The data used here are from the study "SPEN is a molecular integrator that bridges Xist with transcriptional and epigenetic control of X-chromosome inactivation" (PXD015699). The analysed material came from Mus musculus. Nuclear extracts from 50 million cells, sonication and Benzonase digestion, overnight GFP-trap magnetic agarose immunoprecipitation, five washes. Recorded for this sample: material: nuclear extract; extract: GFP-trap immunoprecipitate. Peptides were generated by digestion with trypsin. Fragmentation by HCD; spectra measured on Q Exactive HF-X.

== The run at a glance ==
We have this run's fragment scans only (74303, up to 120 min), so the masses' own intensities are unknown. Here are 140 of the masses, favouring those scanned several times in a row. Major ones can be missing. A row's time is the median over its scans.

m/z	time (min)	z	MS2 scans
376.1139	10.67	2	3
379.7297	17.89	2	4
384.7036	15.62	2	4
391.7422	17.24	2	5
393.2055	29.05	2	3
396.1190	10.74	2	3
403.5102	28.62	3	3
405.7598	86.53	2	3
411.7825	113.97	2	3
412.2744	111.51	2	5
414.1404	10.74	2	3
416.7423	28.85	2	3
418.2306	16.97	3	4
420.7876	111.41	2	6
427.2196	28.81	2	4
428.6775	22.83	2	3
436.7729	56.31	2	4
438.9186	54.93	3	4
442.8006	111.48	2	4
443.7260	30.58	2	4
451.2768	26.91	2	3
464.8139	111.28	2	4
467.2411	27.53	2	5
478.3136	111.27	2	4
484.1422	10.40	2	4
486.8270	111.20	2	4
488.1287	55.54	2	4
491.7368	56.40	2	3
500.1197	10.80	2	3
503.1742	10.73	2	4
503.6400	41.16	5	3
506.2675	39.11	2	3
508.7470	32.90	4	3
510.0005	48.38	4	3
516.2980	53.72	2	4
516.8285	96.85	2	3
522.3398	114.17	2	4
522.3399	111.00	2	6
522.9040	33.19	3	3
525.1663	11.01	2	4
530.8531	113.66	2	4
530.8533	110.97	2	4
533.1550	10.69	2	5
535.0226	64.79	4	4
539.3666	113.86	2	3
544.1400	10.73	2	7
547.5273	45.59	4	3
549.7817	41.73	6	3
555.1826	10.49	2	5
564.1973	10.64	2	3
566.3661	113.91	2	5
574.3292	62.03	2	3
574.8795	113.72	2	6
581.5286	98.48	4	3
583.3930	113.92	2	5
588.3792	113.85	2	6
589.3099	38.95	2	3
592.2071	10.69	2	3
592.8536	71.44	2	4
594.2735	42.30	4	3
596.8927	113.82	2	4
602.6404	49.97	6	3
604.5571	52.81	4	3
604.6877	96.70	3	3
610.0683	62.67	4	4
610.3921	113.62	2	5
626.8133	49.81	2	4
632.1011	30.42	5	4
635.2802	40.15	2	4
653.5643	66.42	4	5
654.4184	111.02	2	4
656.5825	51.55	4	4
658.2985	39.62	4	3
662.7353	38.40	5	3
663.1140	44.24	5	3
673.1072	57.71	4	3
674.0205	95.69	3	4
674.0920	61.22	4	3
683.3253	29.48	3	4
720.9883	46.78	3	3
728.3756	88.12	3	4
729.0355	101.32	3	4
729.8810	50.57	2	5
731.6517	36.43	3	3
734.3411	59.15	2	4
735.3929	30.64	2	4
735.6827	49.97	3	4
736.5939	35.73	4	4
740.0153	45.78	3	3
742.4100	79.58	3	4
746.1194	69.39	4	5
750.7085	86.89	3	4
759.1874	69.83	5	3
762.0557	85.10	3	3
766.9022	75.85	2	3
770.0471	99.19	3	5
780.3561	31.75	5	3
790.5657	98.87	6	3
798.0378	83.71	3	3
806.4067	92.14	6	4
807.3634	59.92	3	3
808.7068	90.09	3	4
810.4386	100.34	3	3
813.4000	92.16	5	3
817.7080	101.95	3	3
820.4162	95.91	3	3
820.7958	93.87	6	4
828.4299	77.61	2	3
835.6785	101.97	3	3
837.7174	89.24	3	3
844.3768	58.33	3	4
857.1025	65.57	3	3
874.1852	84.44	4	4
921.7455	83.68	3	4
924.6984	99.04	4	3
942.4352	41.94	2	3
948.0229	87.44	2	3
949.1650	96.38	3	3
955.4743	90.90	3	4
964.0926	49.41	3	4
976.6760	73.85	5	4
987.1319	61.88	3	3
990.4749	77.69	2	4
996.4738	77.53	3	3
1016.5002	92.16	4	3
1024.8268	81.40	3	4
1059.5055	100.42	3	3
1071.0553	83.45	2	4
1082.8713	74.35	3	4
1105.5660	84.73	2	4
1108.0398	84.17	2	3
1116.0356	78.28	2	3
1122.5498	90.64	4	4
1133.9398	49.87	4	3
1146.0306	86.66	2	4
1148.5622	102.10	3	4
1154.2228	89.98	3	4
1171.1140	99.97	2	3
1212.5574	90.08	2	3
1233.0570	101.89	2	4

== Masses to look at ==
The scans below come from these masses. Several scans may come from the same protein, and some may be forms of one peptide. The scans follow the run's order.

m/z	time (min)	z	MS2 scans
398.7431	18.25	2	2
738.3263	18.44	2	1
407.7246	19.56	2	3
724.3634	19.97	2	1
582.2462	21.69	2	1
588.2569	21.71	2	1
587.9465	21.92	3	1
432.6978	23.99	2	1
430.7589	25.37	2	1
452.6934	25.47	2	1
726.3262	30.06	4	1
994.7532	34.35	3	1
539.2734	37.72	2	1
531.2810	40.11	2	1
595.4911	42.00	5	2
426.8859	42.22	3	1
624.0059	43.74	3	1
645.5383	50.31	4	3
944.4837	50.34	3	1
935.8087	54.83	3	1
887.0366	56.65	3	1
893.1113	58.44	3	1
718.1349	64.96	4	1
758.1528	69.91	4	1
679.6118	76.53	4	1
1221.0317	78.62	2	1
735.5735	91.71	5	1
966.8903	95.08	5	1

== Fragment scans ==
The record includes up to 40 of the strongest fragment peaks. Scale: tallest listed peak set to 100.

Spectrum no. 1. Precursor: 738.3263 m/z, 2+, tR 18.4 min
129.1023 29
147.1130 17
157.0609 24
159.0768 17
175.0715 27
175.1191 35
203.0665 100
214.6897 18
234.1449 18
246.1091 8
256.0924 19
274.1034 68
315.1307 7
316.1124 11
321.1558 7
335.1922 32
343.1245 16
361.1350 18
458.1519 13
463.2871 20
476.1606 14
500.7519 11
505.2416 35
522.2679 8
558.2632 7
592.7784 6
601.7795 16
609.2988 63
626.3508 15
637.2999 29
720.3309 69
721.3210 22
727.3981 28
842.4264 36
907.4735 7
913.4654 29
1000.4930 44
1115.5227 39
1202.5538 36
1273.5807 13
Proposed peptides:
* SDASDSADTYKTSK, confident
Protein: Chromatin remodeling regulator CECR2 (Cecr2, E9Q2Z1)
What each peak is: y(1) 147.1130, y(2) 234.1449, y(3) 335.1922, y(4) 463.2871, y(5) 626.3508, y(6) 727.3981, y(7) 842.4264, y(8) 913.4654, y(9) 1000.4930, y(9)++ 500.7519, y(10) 1115.5227, y(10)++ 558.2632, y(11) 1202.5538, y(11)++ 601.7795, y(12) 1273.5807, y(12)++ 637.2999, b(2) 203.0665, b(3) 274.1034, b(4) 361.1350, b(5) 476.1606, y(1)-H2O 129.1023, y(11)-H2O++ 592.7784, b(3)-H2O 256.0924, b(4)-H2O 343.1245, b(5)-H2O 458.1519, a(2) 175.0715, a(3) 246.1091, int AS 159.0768

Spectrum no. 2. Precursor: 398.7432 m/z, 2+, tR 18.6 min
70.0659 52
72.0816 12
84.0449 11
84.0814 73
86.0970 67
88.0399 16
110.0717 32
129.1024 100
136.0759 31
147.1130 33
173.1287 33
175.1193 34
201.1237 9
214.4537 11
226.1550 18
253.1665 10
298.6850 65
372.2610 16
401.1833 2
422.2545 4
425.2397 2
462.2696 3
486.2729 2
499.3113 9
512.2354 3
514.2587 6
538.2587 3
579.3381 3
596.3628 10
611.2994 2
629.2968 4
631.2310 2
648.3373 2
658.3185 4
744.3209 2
Proposed peptides:
* SLPPARR, leaning
Protein: Chromatin remodeling regulator CECR2 (Cecr2, E9Q2Z1), if the peptide is right
What each peak is: y(1) 175.1193, y(4) 499.3113, y(5) 596.3628, y(5)++ 298.6850, b(2) 201.1237, y(5)-NH3 579.3381, a(2) 173.1287, int PPAR 422.2545, immonium P 70.0659, immonium L/I 86.0970

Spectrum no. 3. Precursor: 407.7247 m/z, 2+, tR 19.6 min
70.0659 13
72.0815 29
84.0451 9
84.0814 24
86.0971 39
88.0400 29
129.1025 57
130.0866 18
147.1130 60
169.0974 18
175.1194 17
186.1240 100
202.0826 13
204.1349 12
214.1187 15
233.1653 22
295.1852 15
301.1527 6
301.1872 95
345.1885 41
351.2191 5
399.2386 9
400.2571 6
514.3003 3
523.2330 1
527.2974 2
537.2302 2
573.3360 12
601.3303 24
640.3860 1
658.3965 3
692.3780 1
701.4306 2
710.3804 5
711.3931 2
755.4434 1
Proposed peptides:
* NVSNVPGK, confident
Protein: Chromatin remodeling regulator CECR2 (Cecr2, E9Q2Z1)
What each peak is: y(1) 147.1130, y(2) 204.1349, y(3) 301.1872, y(4) 400.2571, y(5) 514.3003, y(6) 601.3303, b(2) 214.1187, b(3) 301.1527, y(1)-H2O 129.1025, y(1)-NH3 130.0866, a(2) 186.1240, int SN 202.0826, immonium P 70.0659, immonium V 72.0815, immonium K-NH3 84.0814

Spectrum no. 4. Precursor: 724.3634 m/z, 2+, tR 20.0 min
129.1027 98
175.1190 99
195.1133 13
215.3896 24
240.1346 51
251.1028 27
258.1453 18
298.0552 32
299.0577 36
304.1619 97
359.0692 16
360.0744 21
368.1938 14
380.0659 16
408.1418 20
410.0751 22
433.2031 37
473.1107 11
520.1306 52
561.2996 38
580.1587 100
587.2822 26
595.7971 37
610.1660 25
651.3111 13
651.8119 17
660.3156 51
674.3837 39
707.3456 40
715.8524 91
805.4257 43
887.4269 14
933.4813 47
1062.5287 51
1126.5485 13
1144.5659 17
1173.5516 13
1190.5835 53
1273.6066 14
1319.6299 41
Proposed peptides:
* KEQEQMLKEER, confident
Protein: Chromatin remodeling regulator CECR2 (Cecr2, E9Q2Z1)
What each peak is: y(1) 175.1190, y(2) 304.1619, y(3) 433.2031, y(4) 561.2996, y(5) 674.3837, y(6) 805.4257, y(7) 933.4813, y(8) 1062.5287, y(9) 1190.5835, y(9)++ 595.7971, y(10) 1319.6299, y(10)++ 660.3156, b(2) 258.1453, b(7) 887.4269, b(9) 1144.5659, b(10) 1273.6066, y(9)-NH3 1173.5516, y(9)-NH3++ 587.2822, y(10)-H2O++ 651.3111, y(10)-NH3++ 651.8119, b(2)-H2O 240.1346, b(3)-H2O 368.1938, b(9)-H2O 1126.5485, p-NH3++ 715.8524

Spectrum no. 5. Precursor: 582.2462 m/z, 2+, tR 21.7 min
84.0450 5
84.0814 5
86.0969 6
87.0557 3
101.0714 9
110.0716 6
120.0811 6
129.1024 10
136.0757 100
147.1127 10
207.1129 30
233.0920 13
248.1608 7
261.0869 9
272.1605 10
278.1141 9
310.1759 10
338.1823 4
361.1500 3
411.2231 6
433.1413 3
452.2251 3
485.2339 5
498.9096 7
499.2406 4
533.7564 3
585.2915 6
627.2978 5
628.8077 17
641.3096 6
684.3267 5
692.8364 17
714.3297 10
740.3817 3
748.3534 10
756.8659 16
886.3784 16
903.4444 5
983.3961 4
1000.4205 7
Proposed peptides:
* YNGDSSEYTK, confident
Protein: Chromatin remodeling regulator CECR2 (Cecr2, E9Q2Z1)
What each peak is: y(1) 147.1127, y(2) 248.1608, y(3) 411.2231, y(5) 627.2978, y(6) 714.3297, y(8) 886.3784, y(9) 1000.4205, b(2) 278.1141, y(1)-H2O 129.1024, y(9)-NH3 983.3961, b(2)-NH3 261.0869, immonium E-H2O 84.0450, immonium K-NH3 84.0814, immonium N 87.0557, immonium Y 136.0757

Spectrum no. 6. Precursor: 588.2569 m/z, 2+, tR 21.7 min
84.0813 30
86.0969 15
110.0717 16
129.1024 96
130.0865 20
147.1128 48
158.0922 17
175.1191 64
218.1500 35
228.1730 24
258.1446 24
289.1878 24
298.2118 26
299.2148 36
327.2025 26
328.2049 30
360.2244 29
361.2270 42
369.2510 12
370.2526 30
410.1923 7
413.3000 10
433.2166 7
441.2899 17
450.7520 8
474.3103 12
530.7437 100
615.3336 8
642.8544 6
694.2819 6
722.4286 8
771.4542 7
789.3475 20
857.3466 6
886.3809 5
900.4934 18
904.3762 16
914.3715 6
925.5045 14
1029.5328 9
Proposed peptides:
* DRDGYSYGSR, confident
Protein: Serine/arginine-rich splicing factor 6 (Srsf6, Q3TWW8)
What each peak is: y(1) 175.1191, y(7) 789.3475, y(8) 904.3762, y(9)++ 530.7437, b(6) 694.2819, b(7) 857.3466, b(8) 914.3715, y(1)-NH3 158.0922, y(8)-H2O 886.3809

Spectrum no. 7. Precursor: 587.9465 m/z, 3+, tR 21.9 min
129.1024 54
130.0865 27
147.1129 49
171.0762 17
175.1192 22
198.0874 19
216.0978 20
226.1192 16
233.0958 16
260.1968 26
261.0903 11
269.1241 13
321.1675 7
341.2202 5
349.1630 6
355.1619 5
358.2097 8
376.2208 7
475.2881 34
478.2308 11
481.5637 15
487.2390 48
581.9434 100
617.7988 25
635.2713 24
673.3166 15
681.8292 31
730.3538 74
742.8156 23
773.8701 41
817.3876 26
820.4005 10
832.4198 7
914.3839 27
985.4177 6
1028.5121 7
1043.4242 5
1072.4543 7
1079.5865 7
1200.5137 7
Proposed peptides:
* QSSPQERETEDSQLK, confident
Protein: Chromatin remodeling regulator CECR2 (Cecr2, E9Q2Z1)
What each peak is: y(1) 147.1129, y(2) 260.1968, y(4) 475.2881, y(7) 820.4005, y(10)++ 617.7988, y(11)++ 681.8292, y(12)++ 730.3538, y(12)+++ 487.2390, y(13)++ 773.8701, y(14)++ 817.3876, b(2) 216.0978, y(1)-H2O 129.1024, y(1)-NH3 130.0865, y(11)-NH3++ 673.3166, b(2)-H2O 198.0874, b(11)-H2O++ 635.2713, b(13)-H2O++ 742.8156, p-H2O+++ 581.9434, int PQ 226.1192, int PQE 355.1619

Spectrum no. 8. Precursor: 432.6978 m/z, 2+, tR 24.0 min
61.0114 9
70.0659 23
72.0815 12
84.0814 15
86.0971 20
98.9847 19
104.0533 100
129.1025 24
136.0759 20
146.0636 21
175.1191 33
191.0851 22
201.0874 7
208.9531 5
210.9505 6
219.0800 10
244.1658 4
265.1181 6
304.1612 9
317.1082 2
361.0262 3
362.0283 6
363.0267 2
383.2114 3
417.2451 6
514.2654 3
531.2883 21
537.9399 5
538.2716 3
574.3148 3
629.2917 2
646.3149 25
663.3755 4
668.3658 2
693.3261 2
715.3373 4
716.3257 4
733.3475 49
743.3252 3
Proposed peptides:
* MSDNLER, confident
Protein: Chromatin remodeling regulator CECR2 (Cecr2, E9Q2Z1)
What each peak is: y(1) 175.1191, y(2) 304.1612, y(3) 417.2451, y(4) 531.2883, y(5) 646.3149, y(6) 733.3475, b(2) 219.0800, y(4)-NH3 514.2654, y(5)-NH3 629.2917, y(6)-H2O 715.3373, y(6)-NH3 716.3257, a(2) 191.0851, int SDN 317.1082, immonium L/I 86.0971, immonium M 104.0533

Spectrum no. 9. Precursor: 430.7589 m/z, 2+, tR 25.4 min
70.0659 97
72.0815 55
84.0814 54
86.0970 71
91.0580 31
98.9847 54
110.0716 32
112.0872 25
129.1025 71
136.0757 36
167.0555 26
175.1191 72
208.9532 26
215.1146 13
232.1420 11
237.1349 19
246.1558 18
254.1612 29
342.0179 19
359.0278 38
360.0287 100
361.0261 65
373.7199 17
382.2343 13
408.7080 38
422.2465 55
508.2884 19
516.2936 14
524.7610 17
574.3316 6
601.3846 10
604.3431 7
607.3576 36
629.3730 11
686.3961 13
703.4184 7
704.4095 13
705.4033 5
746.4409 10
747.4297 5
Proposed peptides:
* PRVYIGR, confident
Protein: Serine/arginine-rich splicing factor 6 (Srsf6, Q3TWW8) (or a close relative)
What each peak is: y(1) 175.1191, y(2) 232.1420, y(4) 508.2884, y(5) 607.3576, y(6)++ 382.2343, b(2) 254.1612, b(4) 516.2936, b(5) 629.3730, b(6) 686.3961, y(2)-NH3 215.1146, y(6)-NH3++ 373.7199, b(2)-NH3 237.1349, a(5) 601.3846, p-NH3++ 422.2465, immonium P 70.0659, immonium V 72.0815, immonium L/I 86.0970, immonium R-NH3 112.0872, immonium Y 136.0757

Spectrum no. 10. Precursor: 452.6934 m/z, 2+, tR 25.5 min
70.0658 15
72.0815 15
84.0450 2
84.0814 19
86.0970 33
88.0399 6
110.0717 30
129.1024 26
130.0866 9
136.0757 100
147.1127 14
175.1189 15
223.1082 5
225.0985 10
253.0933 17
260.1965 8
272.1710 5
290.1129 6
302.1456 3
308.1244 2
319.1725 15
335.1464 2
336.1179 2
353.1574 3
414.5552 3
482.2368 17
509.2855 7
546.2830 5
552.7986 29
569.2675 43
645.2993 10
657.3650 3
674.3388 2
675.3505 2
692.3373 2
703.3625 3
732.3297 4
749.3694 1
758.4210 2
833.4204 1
Proposed peptides:
* DGYSYGSR, confident
Protein: Serine/arginine-rich splicing factor 6 (Srsf6, Q3TWW8)
What each peak is: y(1) 175.1189, y(3) 319.1725, y(4) 482.2368, y(5) 569.2675, y(6) 732.3297, b(3) 336.1179, y(3)-NH3 302.1456, a(1) 88.0399, a(3) 308.1244, immonium Y 136.0757

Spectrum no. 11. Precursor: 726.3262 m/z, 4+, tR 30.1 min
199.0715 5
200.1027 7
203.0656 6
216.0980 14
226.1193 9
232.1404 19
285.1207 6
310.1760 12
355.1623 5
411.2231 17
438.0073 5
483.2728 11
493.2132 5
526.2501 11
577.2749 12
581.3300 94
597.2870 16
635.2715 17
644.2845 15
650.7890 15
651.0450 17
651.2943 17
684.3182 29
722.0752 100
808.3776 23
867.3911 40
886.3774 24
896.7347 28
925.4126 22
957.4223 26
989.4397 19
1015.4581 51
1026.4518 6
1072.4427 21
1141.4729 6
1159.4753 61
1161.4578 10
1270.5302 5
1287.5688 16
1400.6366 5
Proposed peptides:
* QSSPQERETEDSQLKSDASDSADTYK, confident
Protein: Chromatin remodeling regulator CECR2 (Cecr2, E9Q2Z1)
What each peak is: y(2) 310.1760, y(3) 411.2231, y(4) 526.2501, y(5) 597.2870, y(6) 684.3182, y(8) 886.3774, y(9) 957.4223, y(10) 1072.4427, y(11) 1159.4753, y(23)+++ 867.3911, y(25)+++ 925.4126, b(2) 216.0980, y(11)-H2O 1141.4729, b(2)-NH3 199.0715, b(3)-H2O 285.1207, b(9)-NH3 1026.4518, b(11)-H2O++ 635.2715, p-NH3++++ 722.0752, int DS 203.0656, int PQ 226.1193, int PQE 355.1623

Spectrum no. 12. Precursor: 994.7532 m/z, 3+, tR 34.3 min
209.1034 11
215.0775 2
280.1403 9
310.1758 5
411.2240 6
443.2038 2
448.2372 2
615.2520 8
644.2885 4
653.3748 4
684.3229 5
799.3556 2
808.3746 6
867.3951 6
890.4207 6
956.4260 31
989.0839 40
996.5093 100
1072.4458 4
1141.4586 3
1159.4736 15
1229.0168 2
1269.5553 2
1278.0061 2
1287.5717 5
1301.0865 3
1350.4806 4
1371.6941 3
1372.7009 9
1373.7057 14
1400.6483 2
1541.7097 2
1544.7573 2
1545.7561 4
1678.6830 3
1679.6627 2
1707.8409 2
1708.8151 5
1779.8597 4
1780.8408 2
Compared with scan 11, the neutral mass is about 79.96 Da heavier. Recurring here: that scan's y(2), y(3), y(6), y(10), y(11) and y(23)+++.
Proposed peptides:
* QSS[Phospho]PQERETEDSQLKSDASDSADTYK, leaning
* QS[Phospho]SPQERETEDSQLKSDASDSADTYK, doubtful
These differ only in where the modification sits.
Protein: Chromatin remodeling regulator CECR2 (Cecr2, E9Q2Z1)
What each peak is, taking the likeliest candidate: y(2) 310.1758, y(3) 411.2240, y(6) 684.3229, y(7) 799.3556, y(10) 1072.4458, y(11) 1159.4736, y(12) 1287.5717, y(12)++ 644.2885, y(13) 1400.6483, y(15)++ 808.3746, y(23)+++ 867.3951, b(22)++ 1229.0168, y(11)-H2O 1141.4586, b(11)-NH3 1350.4806, b(14)-NH3 1678.6830, b(23)-NH3++ 1278.0061, p-NH3+++ 989.0839

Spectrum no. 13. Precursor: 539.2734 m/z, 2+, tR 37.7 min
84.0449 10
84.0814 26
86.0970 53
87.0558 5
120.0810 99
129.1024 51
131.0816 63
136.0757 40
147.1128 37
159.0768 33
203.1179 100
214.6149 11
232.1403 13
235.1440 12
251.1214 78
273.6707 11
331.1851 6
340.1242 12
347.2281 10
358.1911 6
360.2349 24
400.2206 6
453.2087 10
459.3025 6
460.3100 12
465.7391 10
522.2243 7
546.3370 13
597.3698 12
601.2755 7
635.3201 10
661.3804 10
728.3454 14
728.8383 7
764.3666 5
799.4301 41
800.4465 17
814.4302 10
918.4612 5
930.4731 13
Proposed peptides:
* FMSDHLSIK, confident
Protein: Chromatin remodeling regulator CECR2 (Cecr2, E9Q2Z1)
What each peak is: y(1) 147.1128, y(3) 347.2281, y(4) 460.3100, y(5) 597.3698, y(7) 799.4301, y(7)++ 400.2206, y(8) 930.4731, y(8)++ 465.7391, y(1)-H2O 129.1024, a(2) 251.1214, int SDH 340.1242, int SDHL 453.2087, immonium K-NH3 84.0814, immonium L/I 86.0970, immonium F 120.0810

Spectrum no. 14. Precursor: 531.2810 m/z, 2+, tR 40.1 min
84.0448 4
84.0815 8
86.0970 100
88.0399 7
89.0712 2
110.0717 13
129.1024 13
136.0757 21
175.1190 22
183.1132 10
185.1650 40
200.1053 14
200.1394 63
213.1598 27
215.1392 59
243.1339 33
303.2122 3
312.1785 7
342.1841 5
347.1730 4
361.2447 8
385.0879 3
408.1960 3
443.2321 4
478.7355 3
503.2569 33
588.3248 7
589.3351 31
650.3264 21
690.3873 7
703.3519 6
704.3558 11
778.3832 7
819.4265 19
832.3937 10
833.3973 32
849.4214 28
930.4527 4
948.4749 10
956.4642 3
Proposed peptides:
* LEETPMLTK, confident
Protein: Chromatin remodeling regulator CECR2 (Cecr2, E9Q2Z1)
What each peak is: y(3) 361.2447, y(5) 589.3351, y(6) 690.3873, y(7) 819.4265, y(8) 948.4749, b(2) 243.1339, y(1)-H2O 129.1024, y(8)-H2O 930.4527, a(2) 215.1392, int PML 342.1841, int TPML 443.2321, immonium E-H2O 84.0448, immonium K-NH3 84.0815, immonium L/I 86.0970

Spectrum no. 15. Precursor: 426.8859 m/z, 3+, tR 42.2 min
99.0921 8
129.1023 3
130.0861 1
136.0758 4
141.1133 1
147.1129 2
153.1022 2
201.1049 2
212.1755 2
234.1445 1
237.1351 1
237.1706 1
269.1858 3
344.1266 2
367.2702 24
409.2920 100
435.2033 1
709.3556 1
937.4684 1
Proposed peptides:
* IPMDISSMEKK, fairly confident
Protein: Chromatin remodeling regulator CECR2 (Cecr2, E9Q2Z1)
What each peak is: y(1) 147.1129, y(6) 709.3556, y(8) 937.4684, y(1)-H2O 129.1023, y(1)-NH3 130.0861

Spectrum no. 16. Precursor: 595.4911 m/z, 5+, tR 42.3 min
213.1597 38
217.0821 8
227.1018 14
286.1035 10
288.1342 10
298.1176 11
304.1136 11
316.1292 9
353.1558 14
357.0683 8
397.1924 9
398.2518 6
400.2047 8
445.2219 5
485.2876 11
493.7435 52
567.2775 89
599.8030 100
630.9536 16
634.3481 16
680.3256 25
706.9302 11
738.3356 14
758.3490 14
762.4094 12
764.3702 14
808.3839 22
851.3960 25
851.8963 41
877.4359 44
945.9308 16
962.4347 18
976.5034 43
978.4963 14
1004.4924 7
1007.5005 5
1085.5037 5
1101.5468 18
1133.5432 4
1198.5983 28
Proposed peptides:
* HGGTPARPPDFPESSEIPPGHIYHSYK, fairly confident
Protein: Chromatin remodeling regulator CECR2 (Cecr2, E9Q2Z1)
What each peak is: y(8) 1004.4924, y(9) 1101.5468, y(10) 1198.5983, y(10)++ 599.8030, y(10)+++ 400.2047, b(4) 353.1558, b(10)++ 493.7435, b(11) 1133.5432, b(11)++ 567.2775, b(13)++ 680.3256, y(6)-NH3++ 397.1924, b(15)-H2O++ 758.3490, int ES 217.0821, int PE 227.1018, int ESS-H2O 286.1035, int ESS 304.1136

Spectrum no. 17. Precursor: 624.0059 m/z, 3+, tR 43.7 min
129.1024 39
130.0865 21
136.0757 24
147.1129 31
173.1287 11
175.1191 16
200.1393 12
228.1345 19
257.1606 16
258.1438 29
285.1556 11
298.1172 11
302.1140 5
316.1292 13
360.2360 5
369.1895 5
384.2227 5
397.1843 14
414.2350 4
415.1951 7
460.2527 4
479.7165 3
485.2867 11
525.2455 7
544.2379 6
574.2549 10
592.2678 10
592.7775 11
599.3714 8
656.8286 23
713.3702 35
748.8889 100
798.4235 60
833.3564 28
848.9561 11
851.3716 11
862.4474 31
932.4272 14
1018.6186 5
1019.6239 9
Proposed peptides:
* REEEEERQLLLAVQK, confident
Protein: Chromatin remodeling regulator CECR2 (Cecr2, E9Q2Z1)
What each peak is: y(1) 147.1129, y(10)++ 599.3714, b(3) 415.1951, b(4) 544.2379, b(7)++ 479.7165, b(10)++ 656.8286, b(11)++ 713.3702, b(12)++ 748.8889, b(13)++ 798.4235, b(14)++ 862.4474, y(1)-H2O 129.1024, y(1)-NH3 130.0865, y(2)-H2O 257.1606, y(2)-NH3 258.1438, b(3)-H2O 397.1843, int VQ-CO 200.1393, int VQ 228.1345

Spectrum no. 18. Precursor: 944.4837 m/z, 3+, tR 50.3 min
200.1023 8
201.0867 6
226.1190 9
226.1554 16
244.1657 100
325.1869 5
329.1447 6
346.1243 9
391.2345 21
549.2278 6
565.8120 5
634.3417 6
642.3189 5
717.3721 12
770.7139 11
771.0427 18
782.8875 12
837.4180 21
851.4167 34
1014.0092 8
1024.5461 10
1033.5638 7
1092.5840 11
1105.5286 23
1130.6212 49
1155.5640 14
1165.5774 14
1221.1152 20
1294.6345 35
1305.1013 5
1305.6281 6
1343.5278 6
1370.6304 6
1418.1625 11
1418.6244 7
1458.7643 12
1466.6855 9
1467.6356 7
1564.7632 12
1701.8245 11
Proposed peptides:
* GSFQEVHRPPGLQMHPVQSQSLFPK, fairly confident
Protein: Chromatin remodeling regulator CECR2 (Cecr2, E9Q2Z1)
What each peak is: y(2) 244.1657, y(3) 391.2345, y(9) 1033.5638, y(10) 1130.6212, y(10)++ 565.8120, y(11)++ 634.3417, y(19)++ 1092.5840, b(5) 549.2278, b(13)++ 717.3721, b(14) 1564.7632, b(14)++ 782.8875, b(15) 1701.8245, b(15)++ 851.4167, b(22)++ 1221.1152, b(23)++ 1294.6345, y(2)-H2O 226.1554, b(21)-H2O++ 1155.5640, int PVQ 325.1869

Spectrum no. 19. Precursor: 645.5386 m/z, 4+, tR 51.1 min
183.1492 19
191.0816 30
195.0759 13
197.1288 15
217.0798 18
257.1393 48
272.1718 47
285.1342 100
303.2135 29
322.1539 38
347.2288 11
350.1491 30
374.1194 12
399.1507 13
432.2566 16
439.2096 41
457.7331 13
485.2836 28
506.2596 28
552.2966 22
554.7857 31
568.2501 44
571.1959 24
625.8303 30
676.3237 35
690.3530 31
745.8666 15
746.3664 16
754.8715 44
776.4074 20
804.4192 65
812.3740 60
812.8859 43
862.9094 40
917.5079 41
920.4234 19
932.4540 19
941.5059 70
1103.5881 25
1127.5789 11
Proposed peptides:
* HFPGEDGDTDEEFWIKEDEKR, confident
Protein: Chromatin remodeling regulator CECR2 (Cecr2, E9Q2Z1)
What each peak is: y(2) 303.2135, y(3) 432.2566, y(5) 676.3237, y(6) 804.4192, y(7) 917.5079, y(8) 1103.5881, y(8)++ 552.2966, y(9)++ 625.8303, y(10)++ 690.3530, y(11)++ 754.8715, y(13)++ 862.9094, y(14)++ 920.4234, b(2) 285.1342, b(4) 439.2096, b(5) 568.2501, y(11)-H2O++ 745.8666, y(11)-NH3++ 746.3664, a(2) 257.1393, int DT 217.0798, int DEE 374.1194, int PGED 399.1507, int PGEDGD 571.1959

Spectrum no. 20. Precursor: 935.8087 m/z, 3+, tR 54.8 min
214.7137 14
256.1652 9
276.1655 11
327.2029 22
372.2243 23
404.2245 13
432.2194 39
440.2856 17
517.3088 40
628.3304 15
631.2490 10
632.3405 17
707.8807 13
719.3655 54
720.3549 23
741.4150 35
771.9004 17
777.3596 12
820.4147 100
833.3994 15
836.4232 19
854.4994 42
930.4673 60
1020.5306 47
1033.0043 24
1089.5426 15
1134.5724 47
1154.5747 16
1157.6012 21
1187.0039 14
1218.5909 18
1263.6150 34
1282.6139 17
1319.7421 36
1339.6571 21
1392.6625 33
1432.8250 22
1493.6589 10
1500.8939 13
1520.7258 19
Proposed peptides:
* KLQEEIISSEKQEENSLTSDLQTR, confident
Protein: Chromatin remodeling regulator CECR2 (Cecr2, E9Q2Z1)
What each peak is: y(2) 276.1655, y(3) 404.2245, y(4) 517.3088, y(5) 632.3405, y(6) 719.3655, y(7) 820.4147, y(9) 1020.5306, y(10) 1134.5724, y(11) 1263.6150, y(12) 1392.6625, y(13) 1520.7258, y(18)++ 1033.0043, y(19)++ 1089.5426, y(21)++ 1218.5909, y(22)++ 1282.6139, b(5) 628.3304, b(6) 741.4150, b(7) 854.4994, b(10) 1157.6012, b(13)++ 771.9004, b(14)++ 836.4232

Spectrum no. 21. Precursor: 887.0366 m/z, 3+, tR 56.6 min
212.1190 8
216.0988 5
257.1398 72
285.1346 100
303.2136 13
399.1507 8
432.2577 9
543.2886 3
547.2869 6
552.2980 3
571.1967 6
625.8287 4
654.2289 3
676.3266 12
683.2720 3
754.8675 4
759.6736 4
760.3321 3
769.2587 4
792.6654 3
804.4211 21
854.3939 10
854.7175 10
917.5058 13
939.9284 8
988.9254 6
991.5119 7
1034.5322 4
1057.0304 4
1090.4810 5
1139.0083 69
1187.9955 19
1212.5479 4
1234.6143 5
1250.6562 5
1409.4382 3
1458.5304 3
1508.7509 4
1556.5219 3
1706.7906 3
Compared with scan 19, this peptide measures about 79.96 Da heavier. Recurring here: scan 19's y(2), y(3), y(5), y(6), y(7), y(8)++, y(9)++ and y(11)++.
Proposed peptides:
* HFPGEDGDT[Phospho]DEEFWIKEDEKR, fairly confident
Protein: Chromatin remodeling regulator CECR2 (Cecr2, E9Q2Z1)
What each peak is: y(2) 303.2136, y(3) 432.2577, y(4) 547.2869, y(5) 676.3266, y(6) 804.4211, y(7) 917.5058, y(8)++ 552.2980, y(9) 1250.6562, y(9)++ 625.8287, y(11) 1508.7509, y(11)++ 754.8675, y(15)++ 988.9254, y(19)++ 1187.9955, b(2) 285.1346, b(6) 683.2720, b(12) 1409.4382, b(13) 1556.5219, y(8)-H2O++ 543.2886, y(13)-H3PO4 1706.7906, y(15)-H3PO4++ 939.9284, y(18)-H3PO4++ 1090.4810, y(19)-H3PO4++ 1139.0083, y(20)-H3PO4++ 1212.5479, b(13)-H3PO4 1458.5304, a(2) 257.1398, p-H3PO4+++ 854.3939, int PGED 399.1507, int PGEDGD 571.1967

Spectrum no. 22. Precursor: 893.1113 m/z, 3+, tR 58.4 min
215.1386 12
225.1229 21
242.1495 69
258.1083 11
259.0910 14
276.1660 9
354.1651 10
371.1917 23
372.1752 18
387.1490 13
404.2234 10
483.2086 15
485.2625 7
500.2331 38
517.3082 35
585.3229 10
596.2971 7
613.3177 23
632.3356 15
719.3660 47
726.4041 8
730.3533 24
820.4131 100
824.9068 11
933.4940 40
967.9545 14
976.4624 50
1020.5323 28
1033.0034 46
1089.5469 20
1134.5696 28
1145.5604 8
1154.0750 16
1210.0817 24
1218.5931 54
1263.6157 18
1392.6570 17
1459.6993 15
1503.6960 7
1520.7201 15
Against scan 20, this peptide measures about 128.09 Da lighter. Recurring here: that scan's y(9), y(10), y(11), y(12), y(13), y(18)++, y(19)++ and y(21)++. Shifted by that mass: that scan's b(5) to 500.2331 (b(4) here), b(6) to 613.3177 (b(5) here), b(7) to 726.4041 (b(6) here).
Proposed peptides:
* LQEEIISSEKQEENSLTSDLQTR, confident
Protein: Chromatin remodeling regulator CECR2 (Cecr2, E9Q2Z1)
What each peak is: y(2) 276.1660, y(3) 404.2234, y(4) 517.3082, y(5) 632.3356, y(6) 719.3660, y(7) 820.4131, y(8) 933.4940, y(9) 1020.5323, y(10) 1134.5696, y(11) 1263.6157, y(12) 1392.6570, y(13) 1520.7201, y(14)++ 824.9068, y(17)++ 976.4624, y(18)++ 1033.0034, y(19)++ 1089.5469, y(20)++ 1154.0750, y(21)++ 1218.5931, b(2) 242.1495, b(3) 371.1917, b(4) 500.2331, b(5) 613.3177, b(6) 726.4041, y(13)-NH3 1503.6960, y(17)-NH3++ 967.9545, y(20)-NH3++ 1145.5604, y(21)-NH3++ 1210.0817, b(2)-NH3 225.1229, b(3)-NH3 354.1651, b(4)-NH3 483.2086, b(5)-NH3 596.2971, a(5) 585.3229, int LT 215.1386, int QE 258.1083, int EE 259.0910, int EEI 372.1752, int QEE 387.1490, int EEII 485.2625

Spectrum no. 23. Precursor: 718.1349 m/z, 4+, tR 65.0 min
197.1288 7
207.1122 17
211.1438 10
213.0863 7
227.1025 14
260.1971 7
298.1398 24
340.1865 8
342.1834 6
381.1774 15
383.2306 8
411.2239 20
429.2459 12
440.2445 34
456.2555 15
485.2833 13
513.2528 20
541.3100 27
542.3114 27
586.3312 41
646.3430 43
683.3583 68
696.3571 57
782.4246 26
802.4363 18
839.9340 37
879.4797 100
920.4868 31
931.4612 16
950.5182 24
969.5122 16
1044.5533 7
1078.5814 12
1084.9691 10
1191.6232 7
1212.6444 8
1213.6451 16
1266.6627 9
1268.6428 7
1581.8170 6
Proposed peptides:
* IPEAPPGEPLQHPPFAIQAPVGISNHR, fairly confident
Protein: Chromatin remodeling regulator CECR2 (Cecr2, E9Q2Z1)
What each peak is: y(4) 513.2528, y(6) 683.3583, y(6)++ 342.1834, y(7) 782.4246, y(8) 879.4797, y(8)++ 440.2445, y(9) 950.5182, y(10) 1078.5814, y(15)++ 802.4363, b(2) 211.1438, b(3) 340.1865, b(4) 411.2239, b(16)++ 839.9340, b(20)++ 1044.5533, b(24)-H2O++ 1213.6451, a(4) 383.2306, int PV 197.1288, int PE 227.1025, int PEA 298.1398, int PPGE 381.1774

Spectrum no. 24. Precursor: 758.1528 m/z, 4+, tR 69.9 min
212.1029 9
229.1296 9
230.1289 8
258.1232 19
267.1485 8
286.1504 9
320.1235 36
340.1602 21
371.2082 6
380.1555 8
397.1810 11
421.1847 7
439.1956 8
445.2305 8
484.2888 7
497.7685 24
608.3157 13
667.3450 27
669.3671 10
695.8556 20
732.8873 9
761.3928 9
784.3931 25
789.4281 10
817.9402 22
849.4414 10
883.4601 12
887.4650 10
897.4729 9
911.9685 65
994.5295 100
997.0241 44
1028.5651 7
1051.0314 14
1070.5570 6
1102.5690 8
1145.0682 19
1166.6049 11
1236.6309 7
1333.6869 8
Proposed peptides:
* AWLLAQGKELPPELSHLDLNSPMREGK, tentative
Protein: Chromatin remodeling regulator CECR2 (Cecr2, E9Q2Z1), if the peptide is right
What each peak is: y(16)++ 911.9685, y(16)+++ 608.3157, y(23)+++ 849.4414, b(2) 258.1232, b(3) 371.2082, b(4) 484.2888, a(2) 230.1289

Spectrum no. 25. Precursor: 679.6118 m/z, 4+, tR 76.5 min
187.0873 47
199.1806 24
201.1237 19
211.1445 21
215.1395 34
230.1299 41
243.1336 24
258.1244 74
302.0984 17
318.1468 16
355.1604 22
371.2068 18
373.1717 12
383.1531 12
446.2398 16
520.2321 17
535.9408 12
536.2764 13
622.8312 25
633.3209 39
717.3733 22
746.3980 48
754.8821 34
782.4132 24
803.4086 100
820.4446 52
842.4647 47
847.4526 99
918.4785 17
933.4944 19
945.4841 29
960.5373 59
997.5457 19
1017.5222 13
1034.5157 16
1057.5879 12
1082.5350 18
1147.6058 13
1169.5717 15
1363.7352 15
Proposed peptides:
* AWLLAQGKELPPELSHLDLNSPMR, fairly confident
Protein: Chromatin remodeling regulator CECR2 (Cecr2, E9Q2Z1)
What each peak is: y(6) 717.3733, y(8) 945.4841, y(9) 1082.5350, y(10) 1169.5717, y(13)++ 754.8821, y(14)++ 803.4086, y(14)+++ 535.9408, y(21)+++ 782.4132, b(2) 258.1244, b(3) 371.2068, b(9) 997.5457, y(11)-NH3++ 633.3209, a(2) 230.1299, y(14)+++ isotope 536.2764

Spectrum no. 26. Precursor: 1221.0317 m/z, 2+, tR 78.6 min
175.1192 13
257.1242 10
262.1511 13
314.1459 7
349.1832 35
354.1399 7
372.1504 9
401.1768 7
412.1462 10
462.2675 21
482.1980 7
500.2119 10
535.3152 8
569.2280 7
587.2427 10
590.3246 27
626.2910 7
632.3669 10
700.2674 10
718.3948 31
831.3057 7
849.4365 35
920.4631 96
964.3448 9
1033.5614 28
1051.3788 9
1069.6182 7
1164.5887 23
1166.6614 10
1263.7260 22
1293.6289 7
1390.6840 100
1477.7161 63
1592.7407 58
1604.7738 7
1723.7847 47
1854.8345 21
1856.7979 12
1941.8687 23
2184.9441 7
Proposed peptides:
* GAQGGESMMDSPEMIAMQQLSSR, confident
Protein: Chromatin remodeling regulator CECR2 (Cecr2, E9Q2Z1)
What each peak is: y(1) 175.1192, y(2) 262.1511, y(3) 349.1832, y(4) 462.2675, y(5) 590.3246, y(8) 920.4631, y(10) 1164.5887, y(11) 1293.6289, y(12) 1390.6840, y(13) 1477.7161, y(14) 1592.7407, y(15) 1723.7847, y(16) 1854.8345, y(17) 1941.8687, y(20) 2184.9441, b(3) 257.1242, b(4) 314.1459, b(6) 500.2119, b(7) 587.2427, b(10) 964.3448, b(11) 1051.3788, b(5)-NH3 354.1399, b(6)-H2O 482.1980, b(7)-H2O 569.2280, b(8)-H2O 700.2674, b(9)-H2O 831.3057, int QGGE 372.1504

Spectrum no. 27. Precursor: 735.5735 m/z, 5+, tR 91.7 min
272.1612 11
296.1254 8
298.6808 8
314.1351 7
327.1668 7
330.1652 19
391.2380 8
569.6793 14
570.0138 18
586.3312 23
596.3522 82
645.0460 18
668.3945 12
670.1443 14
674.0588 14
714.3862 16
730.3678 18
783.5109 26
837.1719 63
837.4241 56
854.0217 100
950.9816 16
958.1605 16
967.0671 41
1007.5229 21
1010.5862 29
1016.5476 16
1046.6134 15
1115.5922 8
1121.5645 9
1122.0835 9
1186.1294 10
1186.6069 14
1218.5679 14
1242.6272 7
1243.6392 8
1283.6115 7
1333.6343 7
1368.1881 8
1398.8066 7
Proposed peptides:
* DITPQTFHSYLEDIINYRWELEEGKPNPLR, fairly confident
Protein: Chromatin remodeling regulator CECR2 (Cecr2, E9Q2Z1)
What each peak is: y(5) 596.3522, y(5)++ 298.6808, y(7)++ 391.2380, y(15)++ 950.9816, y(16)++ 1007.5229, y(18)++ 1121.5645, y(19)++ 1186.1294, y(20)++ 1242.6272, b(3) 330.1652, int TPQ 327.1668

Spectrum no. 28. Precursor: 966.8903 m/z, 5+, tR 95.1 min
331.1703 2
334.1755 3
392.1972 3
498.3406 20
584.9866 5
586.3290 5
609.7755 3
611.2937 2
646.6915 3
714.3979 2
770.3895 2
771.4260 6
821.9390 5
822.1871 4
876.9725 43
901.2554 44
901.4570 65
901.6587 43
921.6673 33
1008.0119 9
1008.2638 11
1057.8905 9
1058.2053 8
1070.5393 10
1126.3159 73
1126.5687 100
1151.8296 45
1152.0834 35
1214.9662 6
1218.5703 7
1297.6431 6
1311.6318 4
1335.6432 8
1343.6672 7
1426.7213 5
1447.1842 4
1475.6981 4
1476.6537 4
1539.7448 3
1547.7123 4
Proposed peptides:
* DITPQTFHSYLEDIINYRWELEEGKPNPLREASFQDLPLR, tentative
Protein: Chromatin remodeling regulator CECR2 (Cecr2, E9Q2Z1), if the peptide is right
What each peak is: y(4) 498.3406, y(13)++ 771.4260, y(15)++ 876.9725, y(15)+++ 584.9866, y(17)+++ 646.6915, b(13) 1547.7123, b(23)++ 1447.1842, b(24)++ 1475.6981, b(25)++ 1539.7448

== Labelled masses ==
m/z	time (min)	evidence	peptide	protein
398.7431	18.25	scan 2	SLPPARR (uncertain)	Cecr2, if the peptide is right
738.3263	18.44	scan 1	SDASDSADTYKTSK	Cecr2
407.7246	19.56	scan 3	NVSNVPGK	Cecr2
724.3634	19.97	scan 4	KEQEQMLKEER	Cecr2
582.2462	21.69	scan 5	YNGDSSEYTK	Cecr2
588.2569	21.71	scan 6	DRDGYSYGSR	Srsf6
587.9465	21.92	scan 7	QSSPQERETEDSQLK	Cecr2
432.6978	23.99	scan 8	MSDNLER	Cecr2
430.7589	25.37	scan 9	PRVYIGR	Srsf6 (or a close relative)
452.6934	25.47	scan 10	DGYSYGSR	Srsf6
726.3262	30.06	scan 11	QSSPQERETEDSQLKSDASDSADTYK	Cecr2
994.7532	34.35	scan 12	QSS[Phospho]PQERETEDSQLKSDASDSADTYK (site uncertain)	Cecr2
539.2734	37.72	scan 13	FMSDHLSIK	Cecr2
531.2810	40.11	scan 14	LEETPMLTK	Cecr2
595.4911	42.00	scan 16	HGGTPARPPDFPESSEIPPGHIYHSYK	Cecr2
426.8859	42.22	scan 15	IPMDISSMEKK	Cecr2
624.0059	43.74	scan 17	REEEEERQLLLAVQK	Cecr2
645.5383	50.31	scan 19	HFPGEDGDTDEEFWIKEDEKR	Cecr2
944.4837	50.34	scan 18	GSFQEVHRPPGLQMHPVQSQSLFPK	Cecr2
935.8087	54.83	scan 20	KLQEEIISSEKQEENSLTSDLQTR	Cecr2
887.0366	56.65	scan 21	HFPGEDGDT[Phospho]DEEFWIKEDEKR	Cecr2
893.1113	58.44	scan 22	LQEEIISSEKQEENSLTSDLQTR	Cecr2
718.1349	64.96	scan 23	IPEAPPGEPLQHPPFAIQAPVGISNHR	Cecr2
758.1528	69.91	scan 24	AWLLAQGKELPPELSHLDLNSPMREGK (uncertain)	Cecr2, if the peptide is right
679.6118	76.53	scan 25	AWLLAQGKELPPELSHLDLNSPMR	Cecr2
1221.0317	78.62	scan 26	GAQGGESMMDSPEMIAMQQLSSR	Cecr2
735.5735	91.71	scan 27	DITPQTFHSYLEDIINYRWELEEGKPNPLR	Cecr2
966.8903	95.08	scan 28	DITPQTFHSYLEDIINYRWELEEGKPNPLREASFQDLPLR (uncertain)	Cecr2, if the peptide is right

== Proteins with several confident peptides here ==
- Scans 1, 3, 4, 5, 7, 8, 11, 12, 13, 14, 15, 16, 17, 18, 19, 20, 21, 22, 23, 25, 26 and 27: 20 peptides of Chromatin remodeling regulator CECR2 (Cecr2, E9Q2Z1). These scans cover residues 72-101, 189-196, 209-232, 305-313, 317-325, 332-357, 382-405, 457-467, 493-509, 518-538, 653-679, 727-753, 861-883, 981-1009 and 1405-1429 of its 1453 residues. Scans 2, 24 and 28 may belong here too.
- Scans 6, 9 and 10: 3 peptides of Serine/arginine-rich splicing factor 6 (Srsf6, Q3TWW8). These scans cover residues 2-8 and 76-85 of its 339 residues. 1 of the peptides could also come from a close relative.